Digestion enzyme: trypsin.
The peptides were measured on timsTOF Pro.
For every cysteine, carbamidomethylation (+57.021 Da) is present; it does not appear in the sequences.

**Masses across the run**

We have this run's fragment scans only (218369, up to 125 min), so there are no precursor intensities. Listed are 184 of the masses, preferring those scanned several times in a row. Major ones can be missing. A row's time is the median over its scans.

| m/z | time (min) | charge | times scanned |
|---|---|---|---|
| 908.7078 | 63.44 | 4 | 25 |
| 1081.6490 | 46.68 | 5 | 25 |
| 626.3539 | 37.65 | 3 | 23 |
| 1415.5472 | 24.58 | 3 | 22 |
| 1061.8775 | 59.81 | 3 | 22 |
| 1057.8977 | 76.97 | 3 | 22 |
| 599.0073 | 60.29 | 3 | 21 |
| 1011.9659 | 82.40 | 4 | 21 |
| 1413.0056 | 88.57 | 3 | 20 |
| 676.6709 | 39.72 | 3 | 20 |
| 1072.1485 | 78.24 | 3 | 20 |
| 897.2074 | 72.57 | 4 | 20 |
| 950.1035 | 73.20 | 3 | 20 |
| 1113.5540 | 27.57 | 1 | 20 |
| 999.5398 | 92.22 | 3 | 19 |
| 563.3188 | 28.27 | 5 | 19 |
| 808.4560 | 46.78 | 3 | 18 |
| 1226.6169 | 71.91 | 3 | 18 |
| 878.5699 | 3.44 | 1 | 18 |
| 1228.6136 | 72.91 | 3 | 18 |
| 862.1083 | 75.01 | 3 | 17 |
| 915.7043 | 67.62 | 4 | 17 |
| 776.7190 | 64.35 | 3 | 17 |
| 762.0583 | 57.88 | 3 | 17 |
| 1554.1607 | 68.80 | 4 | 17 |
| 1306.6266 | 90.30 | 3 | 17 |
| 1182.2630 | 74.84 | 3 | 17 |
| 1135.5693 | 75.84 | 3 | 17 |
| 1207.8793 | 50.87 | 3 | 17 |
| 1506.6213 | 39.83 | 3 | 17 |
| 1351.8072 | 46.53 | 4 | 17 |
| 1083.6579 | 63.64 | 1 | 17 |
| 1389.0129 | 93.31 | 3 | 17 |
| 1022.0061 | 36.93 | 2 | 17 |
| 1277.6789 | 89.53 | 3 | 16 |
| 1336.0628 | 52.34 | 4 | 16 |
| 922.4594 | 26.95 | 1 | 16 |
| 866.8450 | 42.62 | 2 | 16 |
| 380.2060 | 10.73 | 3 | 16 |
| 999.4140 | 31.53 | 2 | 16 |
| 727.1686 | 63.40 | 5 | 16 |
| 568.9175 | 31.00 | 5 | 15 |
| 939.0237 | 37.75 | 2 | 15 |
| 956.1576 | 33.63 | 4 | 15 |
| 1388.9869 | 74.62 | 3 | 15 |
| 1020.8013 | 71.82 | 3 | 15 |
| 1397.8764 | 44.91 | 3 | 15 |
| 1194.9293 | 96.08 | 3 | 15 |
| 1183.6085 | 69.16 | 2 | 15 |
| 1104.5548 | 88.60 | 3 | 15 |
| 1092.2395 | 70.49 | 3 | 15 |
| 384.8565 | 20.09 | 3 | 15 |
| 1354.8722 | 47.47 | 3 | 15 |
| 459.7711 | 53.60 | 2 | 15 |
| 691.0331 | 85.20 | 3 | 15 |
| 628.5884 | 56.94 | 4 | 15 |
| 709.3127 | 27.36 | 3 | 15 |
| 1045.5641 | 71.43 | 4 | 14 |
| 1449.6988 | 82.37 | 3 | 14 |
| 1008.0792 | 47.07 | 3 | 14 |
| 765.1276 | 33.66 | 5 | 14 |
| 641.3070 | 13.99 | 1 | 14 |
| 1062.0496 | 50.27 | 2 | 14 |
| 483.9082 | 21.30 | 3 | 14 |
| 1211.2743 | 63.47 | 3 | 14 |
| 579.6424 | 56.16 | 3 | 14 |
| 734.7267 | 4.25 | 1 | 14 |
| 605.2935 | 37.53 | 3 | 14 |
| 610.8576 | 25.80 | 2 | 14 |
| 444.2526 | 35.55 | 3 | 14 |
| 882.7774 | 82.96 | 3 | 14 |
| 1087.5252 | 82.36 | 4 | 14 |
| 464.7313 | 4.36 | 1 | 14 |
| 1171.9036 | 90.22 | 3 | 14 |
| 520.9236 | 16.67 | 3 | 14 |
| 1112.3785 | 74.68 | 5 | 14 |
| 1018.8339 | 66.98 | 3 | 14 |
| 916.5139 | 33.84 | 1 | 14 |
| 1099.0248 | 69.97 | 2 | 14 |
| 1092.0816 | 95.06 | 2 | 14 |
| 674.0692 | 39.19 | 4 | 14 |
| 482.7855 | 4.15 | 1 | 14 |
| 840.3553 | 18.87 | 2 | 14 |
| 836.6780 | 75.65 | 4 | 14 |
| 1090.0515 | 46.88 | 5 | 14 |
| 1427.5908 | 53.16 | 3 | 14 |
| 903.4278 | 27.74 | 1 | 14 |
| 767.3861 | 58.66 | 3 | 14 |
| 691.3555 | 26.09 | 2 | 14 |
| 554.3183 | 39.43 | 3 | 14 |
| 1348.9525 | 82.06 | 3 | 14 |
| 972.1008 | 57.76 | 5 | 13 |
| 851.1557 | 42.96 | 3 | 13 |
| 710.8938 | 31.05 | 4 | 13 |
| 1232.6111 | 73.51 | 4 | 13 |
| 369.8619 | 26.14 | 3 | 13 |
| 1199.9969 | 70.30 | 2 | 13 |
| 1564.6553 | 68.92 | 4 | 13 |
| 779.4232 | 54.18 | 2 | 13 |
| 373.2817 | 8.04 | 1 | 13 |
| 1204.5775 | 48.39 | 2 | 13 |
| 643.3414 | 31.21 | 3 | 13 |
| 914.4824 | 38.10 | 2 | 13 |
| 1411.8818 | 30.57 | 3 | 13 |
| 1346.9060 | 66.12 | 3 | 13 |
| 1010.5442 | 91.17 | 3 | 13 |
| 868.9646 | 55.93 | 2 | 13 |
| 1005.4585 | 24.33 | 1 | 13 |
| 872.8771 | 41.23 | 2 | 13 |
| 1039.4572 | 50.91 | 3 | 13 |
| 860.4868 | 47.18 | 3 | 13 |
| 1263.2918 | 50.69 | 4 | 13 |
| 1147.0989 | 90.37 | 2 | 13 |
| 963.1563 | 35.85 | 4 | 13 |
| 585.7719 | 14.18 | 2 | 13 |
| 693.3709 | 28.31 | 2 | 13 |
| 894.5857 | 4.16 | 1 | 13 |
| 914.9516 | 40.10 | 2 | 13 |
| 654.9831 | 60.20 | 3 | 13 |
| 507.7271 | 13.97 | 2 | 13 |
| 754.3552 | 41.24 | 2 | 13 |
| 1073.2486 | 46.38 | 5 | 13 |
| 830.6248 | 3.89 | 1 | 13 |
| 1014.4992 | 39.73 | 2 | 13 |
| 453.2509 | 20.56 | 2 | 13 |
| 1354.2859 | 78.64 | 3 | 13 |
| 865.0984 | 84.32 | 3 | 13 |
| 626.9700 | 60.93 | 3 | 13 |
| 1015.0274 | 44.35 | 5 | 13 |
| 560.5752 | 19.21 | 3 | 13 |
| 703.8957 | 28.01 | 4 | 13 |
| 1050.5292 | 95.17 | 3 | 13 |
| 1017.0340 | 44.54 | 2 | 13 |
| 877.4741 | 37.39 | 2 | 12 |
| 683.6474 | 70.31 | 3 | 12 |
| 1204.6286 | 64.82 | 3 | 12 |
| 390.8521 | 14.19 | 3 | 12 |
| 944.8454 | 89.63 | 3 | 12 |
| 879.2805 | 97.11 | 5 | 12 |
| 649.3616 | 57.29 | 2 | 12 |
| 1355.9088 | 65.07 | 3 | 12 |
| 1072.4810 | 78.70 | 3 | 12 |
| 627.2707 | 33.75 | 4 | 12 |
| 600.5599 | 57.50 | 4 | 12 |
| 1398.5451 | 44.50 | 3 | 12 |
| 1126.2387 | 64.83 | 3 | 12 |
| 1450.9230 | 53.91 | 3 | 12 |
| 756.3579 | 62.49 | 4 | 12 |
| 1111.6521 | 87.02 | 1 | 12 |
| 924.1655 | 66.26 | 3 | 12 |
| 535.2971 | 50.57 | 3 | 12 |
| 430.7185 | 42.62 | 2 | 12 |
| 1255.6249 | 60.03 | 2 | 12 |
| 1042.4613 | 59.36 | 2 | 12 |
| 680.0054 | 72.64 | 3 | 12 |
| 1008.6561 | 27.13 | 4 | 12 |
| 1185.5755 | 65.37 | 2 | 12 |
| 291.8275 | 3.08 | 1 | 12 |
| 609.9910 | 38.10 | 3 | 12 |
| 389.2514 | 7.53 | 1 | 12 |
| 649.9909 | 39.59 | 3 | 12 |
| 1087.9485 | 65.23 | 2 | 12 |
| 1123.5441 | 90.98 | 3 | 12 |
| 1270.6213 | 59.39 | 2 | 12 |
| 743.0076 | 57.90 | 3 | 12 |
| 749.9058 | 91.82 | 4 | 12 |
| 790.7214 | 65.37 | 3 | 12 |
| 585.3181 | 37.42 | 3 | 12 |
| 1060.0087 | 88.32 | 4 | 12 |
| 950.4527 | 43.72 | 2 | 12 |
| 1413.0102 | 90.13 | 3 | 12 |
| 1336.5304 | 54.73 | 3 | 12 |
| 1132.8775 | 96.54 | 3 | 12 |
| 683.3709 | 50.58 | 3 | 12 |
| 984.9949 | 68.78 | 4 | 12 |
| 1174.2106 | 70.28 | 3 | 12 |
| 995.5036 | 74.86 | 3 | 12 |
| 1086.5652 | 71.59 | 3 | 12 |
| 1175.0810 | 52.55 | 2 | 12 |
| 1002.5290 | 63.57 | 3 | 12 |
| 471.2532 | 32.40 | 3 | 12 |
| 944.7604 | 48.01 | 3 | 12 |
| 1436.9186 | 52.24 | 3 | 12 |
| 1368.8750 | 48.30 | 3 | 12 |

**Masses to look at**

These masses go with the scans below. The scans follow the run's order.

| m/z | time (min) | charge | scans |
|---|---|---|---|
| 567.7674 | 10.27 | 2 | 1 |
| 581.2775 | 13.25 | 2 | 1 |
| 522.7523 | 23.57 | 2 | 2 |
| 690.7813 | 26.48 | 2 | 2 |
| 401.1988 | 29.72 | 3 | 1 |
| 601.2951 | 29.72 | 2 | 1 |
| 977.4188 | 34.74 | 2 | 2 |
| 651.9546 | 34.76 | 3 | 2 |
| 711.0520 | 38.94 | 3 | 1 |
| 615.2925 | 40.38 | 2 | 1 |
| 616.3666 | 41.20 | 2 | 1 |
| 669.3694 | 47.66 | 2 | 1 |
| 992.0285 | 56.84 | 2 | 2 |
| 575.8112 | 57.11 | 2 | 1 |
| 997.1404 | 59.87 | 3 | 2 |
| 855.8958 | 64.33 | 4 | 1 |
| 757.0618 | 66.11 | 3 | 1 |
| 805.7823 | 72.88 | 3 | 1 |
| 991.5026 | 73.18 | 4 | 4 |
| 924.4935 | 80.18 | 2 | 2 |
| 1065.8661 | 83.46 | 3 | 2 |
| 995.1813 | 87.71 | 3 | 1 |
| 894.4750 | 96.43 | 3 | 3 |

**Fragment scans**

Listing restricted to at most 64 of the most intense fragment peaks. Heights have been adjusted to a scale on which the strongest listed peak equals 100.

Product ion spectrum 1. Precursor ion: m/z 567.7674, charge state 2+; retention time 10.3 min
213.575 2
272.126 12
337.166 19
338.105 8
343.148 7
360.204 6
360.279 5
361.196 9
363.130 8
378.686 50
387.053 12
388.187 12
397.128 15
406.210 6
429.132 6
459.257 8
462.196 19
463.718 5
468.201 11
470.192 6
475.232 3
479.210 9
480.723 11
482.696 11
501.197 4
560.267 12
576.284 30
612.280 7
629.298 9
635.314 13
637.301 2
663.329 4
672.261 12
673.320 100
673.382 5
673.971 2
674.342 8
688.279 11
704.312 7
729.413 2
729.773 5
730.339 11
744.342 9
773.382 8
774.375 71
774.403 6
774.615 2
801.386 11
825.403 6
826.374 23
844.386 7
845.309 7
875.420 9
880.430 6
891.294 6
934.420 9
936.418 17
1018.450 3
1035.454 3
Annotation: 360.204 = y3 +GQR | 475.232 = y4 +N(deam) | 576.284 = y5 +T | 673.320 = y6 +P | 337.166 = y6 2+ | 774.375 = y7 +T | 934.420 = y8 +C | 1035.454 = y9 +T | 462.196 = b4 | 378.686 = y7-H2O 2+ | 343.148 = b3-H2O
Suggested sequence: VTCTPTN(deam)GQR (confidence 0.95)

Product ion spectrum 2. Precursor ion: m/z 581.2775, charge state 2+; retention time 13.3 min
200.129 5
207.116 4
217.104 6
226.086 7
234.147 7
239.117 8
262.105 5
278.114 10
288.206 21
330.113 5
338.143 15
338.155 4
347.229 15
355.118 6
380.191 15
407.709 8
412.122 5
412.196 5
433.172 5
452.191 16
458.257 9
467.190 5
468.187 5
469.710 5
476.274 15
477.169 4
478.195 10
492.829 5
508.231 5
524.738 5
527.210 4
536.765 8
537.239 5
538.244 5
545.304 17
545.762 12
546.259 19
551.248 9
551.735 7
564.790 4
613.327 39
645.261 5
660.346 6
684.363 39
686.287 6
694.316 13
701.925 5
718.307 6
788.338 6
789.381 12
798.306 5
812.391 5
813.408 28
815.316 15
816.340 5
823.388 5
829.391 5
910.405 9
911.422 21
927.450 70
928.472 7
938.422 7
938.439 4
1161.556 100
Annotation: 234.147 = y2 +SK | 347.229 = y3 +I | 476.274 = y4 +E | 613.327 = y5 +H | 684.363 = y6 +A | 813.408 = y7 +E | 927.450 = y8 +N | 545.762 = y9 2+ +Y | 478.195 = b4 | 686.287 = b6 +AH | 815.316 = b7 +E | 508.231 = b9 2+ +IS | 458.257 = y4-H2O | 536.765 = y9-H2O 2+ | 537.239 = y9-NH3 2+ | 798.306 = b7-NH3 | 910.405 = b8-H2O | 207.116 = a2 | 1161.556 = precursor | 338.143 = internal EAH | 380.191 = internal HEI | 452.191 = internal NEAH | 467.190 = internal EAHE
Suggested sequence: AYNEAHEISK (confidence 0.99)

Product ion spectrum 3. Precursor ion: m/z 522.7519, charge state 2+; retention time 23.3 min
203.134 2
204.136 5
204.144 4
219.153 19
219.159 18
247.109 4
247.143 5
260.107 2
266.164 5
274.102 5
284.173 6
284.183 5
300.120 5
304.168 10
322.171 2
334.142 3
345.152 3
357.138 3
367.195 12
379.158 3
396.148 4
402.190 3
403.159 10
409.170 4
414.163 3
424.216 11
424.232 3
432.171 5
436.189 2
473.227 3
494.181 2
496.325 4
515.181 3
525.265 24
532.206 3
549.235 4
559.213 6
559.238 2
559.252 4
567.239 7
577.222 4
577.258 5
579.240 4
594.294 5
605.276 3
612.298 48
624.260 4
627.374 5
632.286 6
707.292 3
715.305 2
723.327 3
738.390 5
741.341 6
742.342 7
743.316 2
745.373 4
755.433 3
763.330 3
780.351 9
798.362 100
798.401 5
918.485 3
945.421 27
Annotation: 204.136 = y2 +GK | 367.195 = y3 +Y | 424.216 = y4 +G | 525.265 = y5 +T | 612.298 = y6 +S | 741.341 = y7 +E | 798.362 = y8 +G | 945.421 = y9 +F | 473.227 = y9 2+ | 247.143 = b2 +VF | 304.168 = b3 +G | 594.294 = y6-H2O | 723.327 = y7-H2O | 780.351 = y8-H2O | 219.153 = a2 | 274.102 = internal GES | 334.142 = internal FGE | 379.158 = internal TGYG | 409.170 = internal STGY
Suggested sequence: VFGESTGYGK (confidence 0.99)

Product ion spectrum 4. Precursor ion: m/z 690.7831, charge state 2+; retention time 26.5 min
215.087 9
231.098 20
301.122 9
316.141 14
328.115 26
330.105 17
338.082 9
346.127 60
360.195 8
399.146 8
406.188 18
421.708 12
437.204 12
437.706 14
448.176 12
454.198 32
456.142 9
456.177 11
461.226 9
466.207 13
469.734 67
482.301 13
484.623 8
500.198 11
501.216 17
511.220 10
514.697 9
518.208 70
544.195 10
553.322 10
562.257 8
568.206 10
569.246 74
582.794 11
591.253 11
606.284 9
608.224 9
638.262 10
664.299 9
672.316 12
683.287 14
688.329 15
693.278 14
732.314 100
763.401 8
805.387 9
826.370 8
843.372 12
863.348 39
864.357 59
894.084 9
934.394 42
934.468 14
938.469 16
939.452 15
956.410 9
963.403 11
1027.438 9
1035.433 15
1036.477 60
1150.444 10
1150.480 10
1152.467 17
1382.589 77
Annotation: none made
Suggested sequence: unidentified

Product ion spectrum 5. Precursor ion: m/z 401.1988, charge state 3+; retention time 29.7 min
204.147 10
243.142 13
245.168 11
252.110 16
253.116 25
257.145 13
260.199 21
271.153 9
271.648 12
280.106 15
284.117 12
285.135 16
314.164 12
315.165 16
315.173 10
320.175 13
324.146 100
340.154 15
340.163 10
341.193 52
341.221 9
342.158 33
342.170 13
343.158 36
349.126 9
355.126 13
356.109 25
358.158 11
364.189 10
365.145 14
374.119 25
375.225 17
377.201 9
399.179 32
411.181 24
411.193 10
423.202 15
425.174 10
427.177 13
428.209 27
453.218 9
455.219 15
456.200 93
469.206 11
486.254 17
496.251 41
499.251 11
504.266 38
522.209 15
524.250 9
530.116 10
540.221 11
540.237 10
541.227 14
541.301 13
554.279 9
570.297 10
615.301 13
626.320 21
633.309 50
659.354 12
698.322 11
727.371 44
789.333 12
Annotation: 260.199 = y2 +IK | 375.225 = y3 +D | 504.266 = y4 +E | 633.309 = y5 +E | 499.251 = y8 2+ +HNI | 342.158 = b3 +GFH | 456.200 = b4 +N | 698.322 = b6 +IE | 486.254 = y4-H2O | 615.301 = y5-H2O | 324.146 = b3-H2O | 314.164 = a3 | 356.109 = internal EED-H2O | 374.119 = internal EED | 399.179 = internal FHN
Suggested sequence: GFHNIEEDIK (confidence 0.99)

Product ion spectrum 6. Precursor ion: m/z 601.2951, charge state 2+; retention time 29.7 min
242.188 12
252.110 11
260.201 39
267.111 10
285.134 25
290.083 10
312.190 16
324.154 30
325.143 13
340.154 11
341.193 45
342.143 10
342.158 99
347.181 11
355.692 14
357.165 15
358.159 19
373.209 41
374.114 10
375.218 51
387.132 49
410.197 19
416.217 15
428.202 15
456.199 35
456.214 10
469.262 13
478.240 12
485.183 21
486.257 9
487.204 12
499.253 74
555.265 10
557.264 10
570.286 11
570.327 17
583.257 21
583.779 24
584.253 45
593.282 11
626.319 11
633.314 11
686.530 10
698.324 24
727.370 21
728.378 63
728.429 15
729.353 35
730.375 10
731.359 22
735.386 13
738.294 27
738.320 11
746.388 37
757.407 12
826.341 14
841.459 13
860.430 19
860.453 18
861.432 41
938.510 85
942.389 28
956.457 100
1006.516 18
The same neutral mass as scan 5, in a different charge state and at about the same time. The peaks in common include scan 5's b3, b4, b6, y2, y3, y5 and y8 2+.
Annotation: 260.201 = y2 +IK | 375.218 = y3 +D | 633.314 = y5 +EE | 746.388 = y6 +I | 860.430 = y7 +N | 499.253 = y8 2+ +H | 342.158 = b3 +GFH | 456.199 = b4 +N | 698.324 = b6 +IE | 942.389 = b8 +ED | 242.188 = y2-H2O | 486.257 = y4-H2O | 728.378 = y6-H2O | 729.353 = y6-NH3 | 428.202 = a4 | 358.159 = internal EDI | 487.204 = internal IEED
Suggested sequence: GFHNIEEDIK (confidence 0.99)

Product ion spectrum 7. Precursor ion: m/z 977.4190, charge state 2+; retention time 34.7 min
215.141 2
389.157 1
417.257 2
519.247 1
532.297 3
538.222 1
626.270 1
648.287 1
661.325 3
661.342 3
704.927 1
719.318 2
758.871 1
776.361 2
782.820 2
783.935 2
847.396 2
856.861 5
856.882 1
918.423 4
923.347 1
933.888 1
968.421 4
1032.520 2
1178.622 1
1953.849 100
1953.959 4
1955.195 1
Annotation: 417.257 = y3 +NRK | 661.325 = y5 +ED | 776.361 = y6 +N(deam) | 847.396 = y7 +A | 918.423 = y8 +A | 782.820 = y13 2+ | 519.247 = b4 | 648.287 = b5 +E | 923.347 = b7 +CD | 215.141 = a2 | 968.421 = precursor-H2O 2+ | 1953.849 = precursor
Suggested sequence: IEFEECDIAAN(deam)EDNRK (confidence 0.98)

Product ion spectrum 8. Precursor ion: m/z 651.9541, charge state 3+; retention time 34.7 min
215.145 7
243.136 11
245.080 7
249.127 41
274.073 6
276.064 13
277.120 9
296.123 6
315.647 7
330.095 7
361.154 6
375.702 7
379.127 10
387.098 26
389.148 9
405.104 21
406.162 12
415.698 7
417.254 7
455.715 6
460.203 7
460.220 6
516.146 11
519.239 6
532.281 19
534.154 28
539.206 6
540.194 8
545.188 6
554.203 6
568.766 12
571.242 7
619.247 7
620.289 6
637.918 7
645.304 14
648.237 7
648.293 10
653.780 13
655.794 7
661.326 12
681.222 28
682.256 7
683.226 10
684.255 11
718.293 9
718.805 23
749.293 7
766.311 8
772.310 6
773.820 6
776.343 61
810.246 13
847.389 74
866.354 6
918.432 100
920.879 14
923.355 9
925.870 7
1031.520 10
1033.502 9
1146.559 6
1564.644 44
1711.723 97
The same neutral mass as scan 7, at another charge and at about the same time. The peaks in common include that scan's b4, b5, b7, y3, y5, y6, y7 and y8.
Annotation: 417.254 = y3 +NRK | 532.281 = y4 +D | 661.326 = y5 +E | 776.343 = y6 +N(deam) | 847.389 = y7 +A | 918.432 = y8 +A | 1031.520 = y9 +I | 1146.559 = y10 +D | 653.780 = y11 2+ +C | 1564.644 = y13 +EE | 1711.723 = y14 +F | 571.242 = y14 3+ | 920.879 = y15 2+ +E | 243.136 = b2 +IE | 519.239 = b4 +FE | 648.293 = b5 +E | 923.355 = b7 +CD | 773.820 = y13-H2O 2+ | 620.289 = a5 | 276.064 = internal CD | 277.120 = internal EF | 387.098 = internal ECD-H2O | 389.148 = internal CDI | 405.104 = internal ECD | 406.162 = internal EFE
Suggested sequence: IEFEECDIAAN(deam)EDNRK (confidence 0.99)

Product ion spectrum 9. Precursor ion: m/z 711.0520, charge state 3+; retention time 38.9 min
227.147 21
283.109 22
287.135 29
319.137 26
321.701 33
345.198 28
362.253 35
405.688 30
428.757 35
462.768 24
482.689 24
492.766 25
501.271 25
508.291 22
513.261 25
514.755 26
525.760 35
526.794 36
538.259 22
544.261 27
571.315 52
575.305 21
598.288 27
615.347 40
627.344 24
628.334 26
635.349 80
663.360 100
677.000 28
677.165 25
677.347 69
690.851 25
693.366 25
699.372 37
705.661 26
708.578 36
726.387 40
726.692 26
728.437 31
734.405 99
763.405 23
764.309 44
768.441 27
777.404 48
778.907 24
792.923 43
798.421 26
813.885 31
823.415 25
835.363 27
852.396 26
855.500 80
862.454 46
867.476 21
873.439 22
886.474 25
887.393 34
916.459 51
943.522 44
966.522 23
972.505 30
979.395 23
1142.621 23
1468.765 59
Annotation: 663.360 = y7 | 734.405 = y8 +A | 862.454 = y9 +Q | 501.271 = b5 | 855.500 = b8 +LLQ | 571.315 = b11 2+ +SQA | 635.349 = b12 2+ +Q | 699.372 = b13 2+ +Q | 1468.765 = b14 +A | 763.405 = b15 2+ +G | 972.505 = y10-H2O | 462.768 = b9-H2O 2+ | 526.794 = b10-H2O 2+ | 690.851 = b13-NH3 2+ | 726.387 = b14-NH3 2+ | 287.135 = internal SQA
Suggested sequence: KTAAELLQSQAQQAGGSTTLK (confidence 0.90)

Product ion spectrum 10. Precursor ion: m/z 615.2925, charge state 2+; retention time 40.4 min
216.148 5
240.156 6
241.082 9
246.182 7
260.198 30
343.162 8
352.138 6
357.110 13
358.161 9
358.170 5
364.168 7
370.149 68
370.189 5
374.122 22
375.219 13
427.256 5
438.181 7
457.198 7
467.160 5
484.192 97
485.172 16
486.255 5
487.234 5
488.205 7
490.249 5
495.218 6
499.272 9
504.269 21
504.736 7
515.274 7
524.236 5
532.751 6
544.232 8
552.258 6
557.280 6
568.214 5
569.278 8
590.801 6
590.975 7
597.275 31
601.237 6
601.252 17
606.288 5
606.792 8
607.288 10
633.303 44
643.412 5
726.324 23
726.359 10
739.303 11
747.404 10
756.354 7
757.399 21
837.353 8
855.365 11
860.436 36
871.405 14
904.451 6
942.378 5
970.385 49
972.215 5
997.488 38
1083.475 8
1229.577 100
Compared with scan 6, the neutral mass is about 27.99 Da heavier. Recurring here: that scan's y2, y3, y5 and y7. Moved by the same mass: that scan's b3 to 370.149, b4 to 484.192, b6 to 726.324, b8 to 970.385.
Annotation: 260.198 = y2 +IK | 375.219 = y3 +D | 504.269 = y4 +E | 633.303 = y5 +E | 860.436 = y7 +NI | 997.488 = y8 +H | 370.149 = b3 +(fo)-GFH | 484.192 = b4 +N | 597.275 = b5 +I | 726.324 = b6 +E | 855.365 = b7 +E | 970.385 = b8 +D | 1083.475 = b9 +I | 486.255 = y4-H2O | 487.234 = y4-NH3 | 490.249 = y8-H2O 2+ | 352.138 = b3-H2O | 467.160 = b4-NH3 | 837.353 = b7-H2O | 569.278 = a5 | 606.288 = precursor-H2O 2+ | 606.792 = precursor-NH3 2+ | 1229.577 = precursor | 358.161 = internal EDI
Suggested sequence: (fo)-GFHNIEEDIK (confidence 0.85)

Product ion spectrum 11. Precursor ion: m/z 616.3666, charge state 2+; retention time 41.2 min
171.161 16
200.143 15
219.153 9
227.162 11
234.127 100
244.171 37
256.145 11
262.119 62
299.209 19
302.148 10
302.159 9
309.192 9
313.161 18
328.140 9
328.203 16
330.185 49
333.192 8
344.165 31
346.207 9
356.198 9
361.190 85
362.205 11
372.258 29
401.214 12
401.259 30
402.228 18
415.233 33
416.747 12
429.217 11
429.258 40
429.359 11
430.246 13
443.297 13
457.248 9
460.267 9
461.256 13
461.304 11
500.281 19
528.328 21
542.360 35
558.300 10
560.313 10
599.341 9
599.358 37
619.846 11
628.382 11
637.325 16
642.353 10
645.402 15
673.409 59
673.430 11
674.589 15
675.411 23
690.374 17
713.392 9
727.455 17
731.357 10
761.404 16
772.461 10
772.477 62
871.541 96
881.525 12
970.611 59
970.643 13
Annotation: 372.258 = y3 +KPK | 443.297 = y4 +A | 542.360 = y5 +V | 673.409 = y6 +M | 772.477 = y7 +V | 871.541 = y8 +V | 970.611 = y9 +V | 262.119 = b2 +NF | 361.190 = b3 +V | 690.374 = b6 +VVM | 344.165 = b3-NH3 | 234.127 = a2 | 333.192 = a3 | 299.209 = internal VAK | 330.185 = internal VVM | 430.246 = internal MVAK
Suggested sequence: NFVVVMVAKPK (confidence 0.99)

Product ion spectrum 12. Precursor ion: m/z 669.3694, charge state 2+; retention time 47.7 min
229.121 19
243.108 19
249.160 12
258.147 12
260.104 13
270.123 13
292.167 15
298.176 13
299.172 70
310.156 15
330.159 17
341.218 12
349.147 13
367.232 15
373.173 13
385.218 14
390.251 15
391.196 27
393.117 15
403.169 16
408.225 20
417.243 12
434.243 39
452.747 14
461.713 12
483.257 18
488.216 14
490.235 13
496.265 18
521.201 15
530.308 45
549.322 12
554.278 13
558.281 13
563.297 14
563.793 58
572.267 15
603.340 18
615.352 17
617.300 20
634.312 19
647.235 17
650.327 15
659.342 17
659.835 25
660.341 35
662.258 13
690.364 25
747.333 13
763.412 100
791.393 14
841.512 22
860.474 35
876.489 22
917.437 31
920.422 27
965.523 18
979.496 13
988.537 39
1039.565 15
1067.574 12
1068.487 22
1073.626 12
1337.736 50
Annotation: 408.225 = y3 +NFK | 650.327 = y5 +QN | 763.412 = y6 +L | 876.489 = y7 +I | 1039.565 = y8 +Y | 299.172 = b3 +ALN | 391.196 = y3-NH3
Suggested sequence: ALNYILQNNFK (confidence 0.99)

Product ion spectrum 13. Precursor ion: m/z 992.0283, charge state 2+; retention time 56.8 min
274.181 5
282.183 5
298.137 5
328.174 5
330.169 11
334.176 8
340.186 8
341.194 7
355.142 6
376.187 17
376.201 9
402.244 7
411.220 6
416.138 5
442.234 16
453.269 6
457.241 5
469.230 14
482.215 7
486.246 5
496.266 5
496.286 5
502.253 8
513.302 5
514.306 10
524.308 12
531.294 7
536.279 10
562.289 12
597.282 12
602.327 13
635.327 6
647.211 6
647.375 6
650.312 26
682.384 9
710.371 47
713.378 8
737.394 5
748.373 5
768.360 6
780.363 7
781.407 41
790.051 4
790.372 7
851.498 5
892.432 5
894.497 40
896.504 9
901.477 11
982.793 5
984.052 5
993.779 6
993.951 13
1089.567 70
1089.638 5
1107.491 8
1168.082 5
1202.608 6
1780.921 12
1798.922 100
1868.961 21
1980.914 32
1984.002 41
Annotation: 402.244 = y3 +VQR | 531.294 = y4 +E | 602.327 = y5 +A | 1089.567 = y9 | 1798.922 = y16 | 282.183 = b3 +IAP | 524.308 = b5 +LE | 710.371 = b7 +EG | 781.407 = b8 +A | 894.497 = b9 +L | 536.279 = y9-H2O 2+ | 1780.921 = y16-H2O | 340.186 = internal PLE | 469.230 = internal PLEE
Suggested sequence: IAPLEEGALPYNLAEVQR (confidence 0.99)

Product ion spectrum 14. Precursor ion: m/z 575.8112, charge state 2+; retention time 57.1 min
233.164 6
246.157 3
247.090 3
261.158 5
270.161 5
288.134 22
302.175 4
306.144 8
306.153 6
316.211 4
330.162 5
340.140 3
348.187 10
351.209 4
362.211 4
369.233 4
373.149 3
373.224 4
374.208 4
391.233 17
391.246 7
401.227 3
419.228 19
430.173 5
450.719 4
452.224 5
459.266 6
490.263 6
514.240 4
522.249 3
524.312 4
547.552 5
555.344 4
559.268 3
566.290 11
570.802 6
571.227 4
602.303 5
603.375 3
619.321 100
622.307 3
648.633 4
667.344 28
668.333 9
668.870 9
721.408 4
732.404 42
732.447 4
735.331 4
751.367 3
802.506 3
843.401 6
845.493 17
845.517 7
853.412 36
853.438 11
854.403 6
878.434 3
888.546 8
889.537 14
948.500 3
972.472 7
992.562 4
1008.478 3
Annotation: 246.157 = y2 +AR | 619.321 = y5 +PEF | 732.404 = y6 +L | 845.493 = y7 +I | 992.562 = y8 +F | 306.144 = b3 +ASF | 419.228 = b4 +I | 602.303 = y5-NH3 | 288.134 = b3-H2O | 391.233 = a4
Suggested sequence: ASFILPEFAR (confidence 0.99)

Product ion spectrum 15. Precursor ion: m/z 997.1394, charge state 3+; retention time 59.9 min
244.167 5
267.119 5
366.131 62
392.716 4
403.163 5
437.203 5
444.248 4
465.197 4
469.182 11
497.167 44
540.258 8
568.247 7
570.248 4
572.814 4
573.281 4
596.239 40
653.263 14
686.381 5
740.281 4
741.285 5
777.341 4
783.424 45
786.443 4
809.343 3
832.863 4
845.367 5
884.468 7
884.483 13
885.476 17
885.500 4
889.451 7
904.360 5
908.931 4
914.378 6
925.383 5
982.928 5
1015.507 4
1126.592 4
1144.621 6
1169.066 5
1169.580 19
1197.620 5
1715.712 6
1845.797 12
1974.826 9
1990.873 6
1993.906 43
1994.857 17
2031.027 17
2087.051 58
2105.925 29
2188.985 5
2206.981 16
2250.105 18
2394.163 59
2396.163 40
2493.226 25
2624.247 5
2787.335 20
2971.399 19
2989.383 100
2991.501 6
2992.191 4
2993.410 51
Annotation: 244.167 = y2 +PK | 444.248 = y4 +EA | 573.281 = y5 +E | 686.381 = y6 +L | 783.424 = y7 +P | 884.468 = y8 +T | 1144.621 = y10 +FL | 572.814 = y10 2+ | 1845.797 = b16 | 2105.925 = b18 +FL | 2206.981 = b19 +T | 1126.592 = y10-H2O | 914.378 = b16-H2O 2+ | 1974.826 = b17-H2O | 2188.985 = b19-H2O | 2989.383 = precursor
Suggested sequence: TDYMVGSYGPRPNEYDFLTPLEEAPK (confidence 0.90)

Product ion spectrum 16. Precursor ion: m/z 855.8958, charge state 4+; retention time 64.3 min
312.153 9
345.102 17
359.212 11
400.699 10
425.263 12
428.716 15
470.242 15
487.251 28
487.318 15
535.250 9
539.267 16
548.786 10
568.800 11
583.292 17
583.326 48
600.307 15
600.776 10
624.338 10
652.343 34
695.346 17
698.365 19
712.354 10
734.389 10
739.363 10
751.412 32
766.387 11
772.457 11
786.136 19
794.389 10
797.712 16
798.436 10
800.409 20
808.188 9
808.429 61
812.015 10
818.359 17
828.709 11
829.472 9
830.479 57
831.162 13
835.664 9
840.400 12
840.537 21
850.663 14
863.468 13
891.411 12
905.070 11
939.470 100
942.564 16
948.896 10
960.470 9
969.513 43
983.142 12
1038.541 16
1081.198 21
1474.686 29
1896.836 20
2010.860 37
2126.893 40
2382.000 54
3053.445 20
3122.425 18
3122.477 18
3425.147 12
Annotation: 425.263 = y3 +LHR | 583.326 = y5 +SA | 698.365 = y6 +D | 428.716 = y8 2+ +GT | 969.513 = y9 +I | 1474.686 = y14 | 891.411 = y16 2+ +FC | 1896.836 = y17 +D | 948.896 = y17 2+ | 2010.860 = y18 +N | 539.267 = b5 | 652.343 = b6 +I | 751.412 = b7 +V | 808.429 = b8 +G | 939.470 = b9 +M | 470.242 = b9 2+ | 1038.541 = b10 +V | 734.389 = b7-NH3 | 583.292 = b12-NH3 2+ | 345.102 = internal DND
Suggested sequence: SSHLNIVGMVGSIDNDFCGTDMTIGTDSALHR (confidence 0.90)

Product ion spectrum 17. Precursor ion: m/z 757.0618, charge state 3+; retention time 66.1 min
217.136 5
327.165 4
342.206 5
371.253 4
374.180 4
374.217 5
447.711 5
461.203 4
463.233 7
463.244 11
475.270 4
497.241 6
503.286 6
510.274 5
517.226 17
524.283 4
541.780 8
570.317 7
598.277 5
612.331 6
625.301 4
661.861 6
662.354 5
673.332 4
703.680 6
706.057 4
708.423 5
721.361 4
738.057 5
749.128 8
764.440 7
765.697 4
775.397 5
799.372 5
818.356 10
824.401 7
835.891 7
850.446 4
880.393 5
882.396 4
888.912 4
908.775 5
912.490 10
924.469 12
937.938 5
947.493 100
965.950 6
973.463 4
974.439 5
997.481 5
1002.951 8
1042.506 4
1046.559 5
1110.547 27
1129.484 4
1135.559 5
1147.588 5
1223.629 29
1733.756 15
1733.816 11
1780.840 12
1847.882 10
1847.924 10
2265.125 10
Annotation: 661.861 = y11 2+ | 947.493 = b8
Suggested sequence: ILTERGYNFTTTAEREIVR (confidence 0.20); else LDFISNRTVLISVETENYR (confidence 0.10)
More than one sequence is compatible with the scan.

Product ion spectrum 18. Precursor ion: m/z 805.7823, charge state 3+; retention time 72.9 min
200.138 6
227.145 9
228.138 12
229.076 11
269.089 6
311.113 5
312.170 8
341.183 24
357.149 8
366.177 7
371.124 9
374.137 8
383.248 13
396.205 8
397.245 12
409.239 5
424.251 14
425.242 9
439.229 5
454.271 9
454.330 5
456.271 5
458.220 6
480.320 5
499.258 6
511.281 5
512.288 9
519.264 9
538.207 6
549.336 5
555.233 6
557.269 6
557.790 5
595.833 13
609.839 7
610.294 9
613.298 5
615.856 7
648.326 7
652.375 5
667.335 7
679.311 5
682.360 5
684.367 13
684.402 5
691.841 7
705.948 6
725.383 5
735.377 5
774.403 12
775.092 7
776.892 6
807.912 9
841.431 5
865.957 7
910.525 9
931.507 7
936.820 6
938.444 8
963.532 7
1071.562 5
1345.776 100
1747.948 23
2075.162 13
Annotation: 383.248 = y3 +HVK | 512.288 = y4 +E | 684.367 = y6 +TA | 910.525 = y8 +LL | 1345.776 = y13 | 1747.948 = y17 | 2075.162 = y20 +LTI | 341.183 = b3 +(ac)-ALN | 454.271 = b4 +L | 667.335 = y6-NH3 | 511.281 = y10-NH3 2+ | 615.856 = y12-H2O 2+ | 865.957 = y17-NH3 2+ | 366.177 = internal EHV
Suggested sequence: (ac)-ALNLTINSSNPPLGALLTAEHVK (confidence 0.90)

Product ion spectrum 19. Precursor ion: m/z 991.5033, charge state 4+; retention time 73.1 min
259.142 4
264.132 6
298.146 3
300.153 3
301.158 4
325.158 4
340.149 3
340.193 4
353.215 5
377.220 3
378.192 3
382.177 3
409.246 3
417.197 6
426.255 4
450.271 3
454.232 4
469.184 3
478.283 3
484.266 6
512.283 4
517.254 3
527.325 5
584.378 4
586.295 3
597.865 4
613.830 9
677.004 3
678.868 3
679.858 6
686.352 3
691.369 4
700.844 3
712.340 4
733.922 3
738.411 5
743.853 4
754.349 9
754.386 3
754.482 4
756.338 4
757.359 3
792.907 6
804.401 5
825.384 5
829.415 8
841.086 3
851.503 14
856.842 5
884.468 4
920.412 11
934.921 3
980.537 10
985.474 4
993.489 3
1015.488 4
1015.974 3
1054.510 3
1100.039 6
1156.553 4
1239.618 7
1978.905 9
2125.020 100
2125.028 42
Annotation: 512.283 = y4 | 804.401 = y6 +YE | 686.352 = y12 2+ | 743.853 = y13 2+ +D | 527.325 = b5 | 738.411 = b7 +PN | 851.503 = b8 +L | 426.255 = b8 2+ | 980.537 = b9 +E | 985.474 = y8-H2O
Suggested sequence: KLIGDPNLEFVAMPALAPPEILM(ox)DPSLAAQYEHDLK (confidence 0.30); else KLIGDPNLEFVAM(ox)PALAPPEILMDPSLAAQYEHDLK (confidence 0.25)
Same sequence; the site is what is uncertain.

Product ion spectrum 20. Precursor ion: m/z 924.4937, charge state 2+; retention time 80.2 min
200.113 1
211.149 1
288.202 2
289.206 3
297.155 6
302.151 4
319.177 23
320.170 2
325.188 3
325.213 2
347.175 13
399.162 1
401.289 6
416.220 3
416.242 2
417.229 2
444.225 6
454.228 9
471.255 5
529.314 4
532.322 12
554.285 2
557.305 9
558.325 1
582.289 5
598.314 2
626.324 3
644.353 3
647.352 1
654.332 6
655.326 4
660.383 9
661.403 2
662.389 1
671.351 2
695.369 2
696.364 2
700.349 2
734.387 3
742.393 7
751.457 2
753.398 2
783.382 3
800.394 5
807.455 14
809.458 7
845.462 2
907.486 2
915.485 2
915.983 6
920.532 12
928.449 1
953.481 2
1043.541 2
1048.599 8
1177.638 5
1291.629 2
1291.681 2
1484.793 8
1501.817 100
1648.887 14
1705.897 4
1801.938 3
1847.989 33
Annotation: none made
Suggested sequence: no reliable match

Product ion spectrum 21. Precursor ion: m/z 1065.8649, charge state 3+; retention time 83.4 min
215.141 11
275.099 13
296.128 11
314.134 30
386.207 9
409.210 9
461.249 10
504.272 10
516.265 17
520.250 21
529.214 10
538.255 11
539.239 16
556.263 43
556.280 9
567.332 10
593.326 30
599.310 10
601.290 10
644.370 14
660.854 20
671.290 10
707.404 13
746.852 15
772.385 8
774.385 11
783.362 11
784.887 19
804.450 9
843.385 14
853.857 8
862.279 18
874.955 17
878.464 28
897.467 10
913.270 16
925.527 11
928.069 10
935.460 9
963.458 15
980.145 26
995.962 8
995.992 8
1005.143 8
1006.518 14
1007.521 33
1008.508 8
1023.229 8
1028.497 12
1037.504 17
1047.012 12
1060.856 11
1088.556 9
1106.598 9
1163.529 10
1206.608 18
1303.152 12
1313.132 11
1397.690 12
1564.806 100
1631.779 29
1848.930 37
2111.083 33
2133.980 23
Annotation: 593.326 = y5 | 878.464 = y8 +GDI | 1006.518 = y9 +Q | 660.854 = y12 2+ +NTV | 1564.806 = y14 +PF | 1848.930 = y17 +GNL | 2111.083 = y19 +YV | 556.263 = b5 | 1631.779 = b15 | 1088.556 = y10-NH3 | 774.385 = y14-NH3 2+ | 409.210 = b4-H2O | 538.255 = b5-H2O | 386.207 = internal TVQG
Suggested sequence: DLPTEPPYTAYVGNLPFNTVQGDIDAIFK (confidence 0.90)

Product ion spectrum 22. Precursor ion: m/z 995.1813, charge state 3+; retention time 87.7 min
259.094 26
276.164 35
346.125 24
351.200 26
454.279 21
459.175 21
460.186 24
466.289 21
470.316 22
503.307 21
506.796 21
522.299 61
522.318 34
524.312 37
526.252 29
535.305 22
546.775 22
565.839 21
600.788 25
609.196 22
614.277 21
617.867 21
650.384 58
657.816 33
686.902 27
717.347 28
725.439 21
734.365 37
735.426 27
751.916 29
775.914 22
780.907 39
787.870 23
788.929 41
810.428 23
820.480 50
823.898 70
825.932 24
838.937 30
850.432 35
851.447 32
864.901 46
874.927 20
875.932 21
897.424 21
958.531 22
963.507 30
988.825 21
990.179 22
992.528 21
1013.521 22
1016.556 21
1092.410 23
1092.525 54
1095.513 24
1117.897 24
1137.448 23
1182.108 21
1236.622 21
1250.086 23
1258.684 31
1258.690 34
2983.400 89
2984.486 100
Annotation: 276.164 = y2 +TR | 522.299 = y4 +FV | 735.426 = y6 +NV | 850.432 = y7 +D | 963.507 = y8 +L | 1013.521 = y18 2+ | 958.531 = b8 | 1182.108 = b21 2+
Suggested sequence: ELKPDLYVVAELFTGSEELDNVFVTR (confidence 0.90)

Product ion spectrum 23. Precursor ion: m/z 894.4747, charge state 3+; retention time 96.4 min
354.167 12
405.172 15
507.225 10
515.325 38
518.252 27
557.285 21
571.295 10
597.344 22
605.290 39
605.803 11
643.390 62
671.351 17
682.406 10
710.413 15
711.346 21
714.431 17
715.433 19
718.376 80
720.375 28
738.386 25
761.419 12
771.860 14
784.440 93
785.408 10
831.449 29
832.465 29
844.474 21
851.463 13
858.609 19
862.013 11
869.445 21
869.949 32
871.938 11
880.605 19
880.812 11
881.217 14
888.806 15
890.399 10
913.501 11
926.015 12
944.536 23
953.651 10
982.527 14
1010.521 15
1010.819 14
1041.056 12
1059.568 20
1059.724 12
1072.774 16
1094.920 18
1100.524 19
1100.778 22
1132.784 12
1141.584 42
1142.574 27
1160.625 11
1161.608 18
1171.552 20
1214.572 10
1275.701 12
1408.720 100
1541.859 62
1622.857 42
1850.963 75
Annotation: 405.172 = y3 +DDR | 518.252 = y4 +L | 605.290 = y5 +S | 718.376 = y6 +I | 831.449 = y7 +L | 944.536 = y8 +I | 1059.568 = y9 +D | 1160.625 = y10 +T | 851.463 = y15 2+ | 671.351 = b6 | 784.440 = b7 +L | 761.419 = b14 2+ | 926.015 = b17 2+ +TDI | 888.806 = precursor-NH3 3+
Suggested sequence: KVEGWALPVMPSLITDILISLDDR (confidence 0.90)

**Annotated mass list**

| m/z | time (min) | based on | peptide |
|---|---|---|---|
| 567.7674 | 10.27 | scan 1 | VTCTPTN(deam)GQR |
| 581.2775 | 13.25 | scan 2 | AYNEAHEISK |
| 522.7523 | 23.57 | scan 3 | VFGESTGYGK |
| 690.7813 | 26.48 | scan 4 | unknown |
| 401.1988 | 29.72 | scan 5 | GFHNIEEDIK |
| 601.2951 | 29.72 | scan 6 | GFHNIEEDIK |
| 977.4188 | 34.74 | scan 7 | IEFEECDIAAN(deam)EDNRK |
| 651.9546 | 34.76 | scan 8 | IEFEECDIAAN(deam)EDNRK |
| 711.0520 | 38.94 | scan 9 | KTAAELLQSQAQQAGGSTTLK |
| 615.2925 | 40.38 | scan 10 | (fo)-GFHNIEEDIK |
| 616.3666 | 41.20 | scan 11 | NFVVVMVAKPK |
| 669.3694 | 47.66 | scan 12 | ALNYILQNNFK |
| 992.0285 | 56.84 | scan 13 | IAPLEEGALPYNLAEVQR |
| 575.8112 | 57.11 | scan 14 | ASFILPEFAR |
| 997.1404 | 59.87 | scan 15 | TDYMVGSYGPRPNEYDFLTPLEEAPK |
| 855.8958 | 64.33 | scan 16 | SSHLNIVGMVGSIDNDFCGTDMTIGTDSALHR |
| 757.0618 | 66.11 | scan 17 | ILTERGYNFTTTAEREIVR (only a guess) |
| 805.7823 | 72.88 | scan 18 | (ac)-ALNLTINSSNPPLGALLTAEHVK |
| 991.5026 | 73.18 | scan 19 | KLIGDPNLEFVAMPALAPPEILM(ox)DPSLAAQYEHDLK (only a guess) |
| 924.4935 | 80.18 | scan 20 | unknown |
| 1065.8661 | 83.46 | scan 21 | DLPTEPPYTAYVGNLPFNTVQGDIDAIFK |
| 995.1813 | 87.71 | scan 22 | ELKPDLYVVAELFTGSEELDNVFVTR |
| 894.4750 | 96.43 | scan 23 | KVEGWALPVMPSLITDILISLDDR |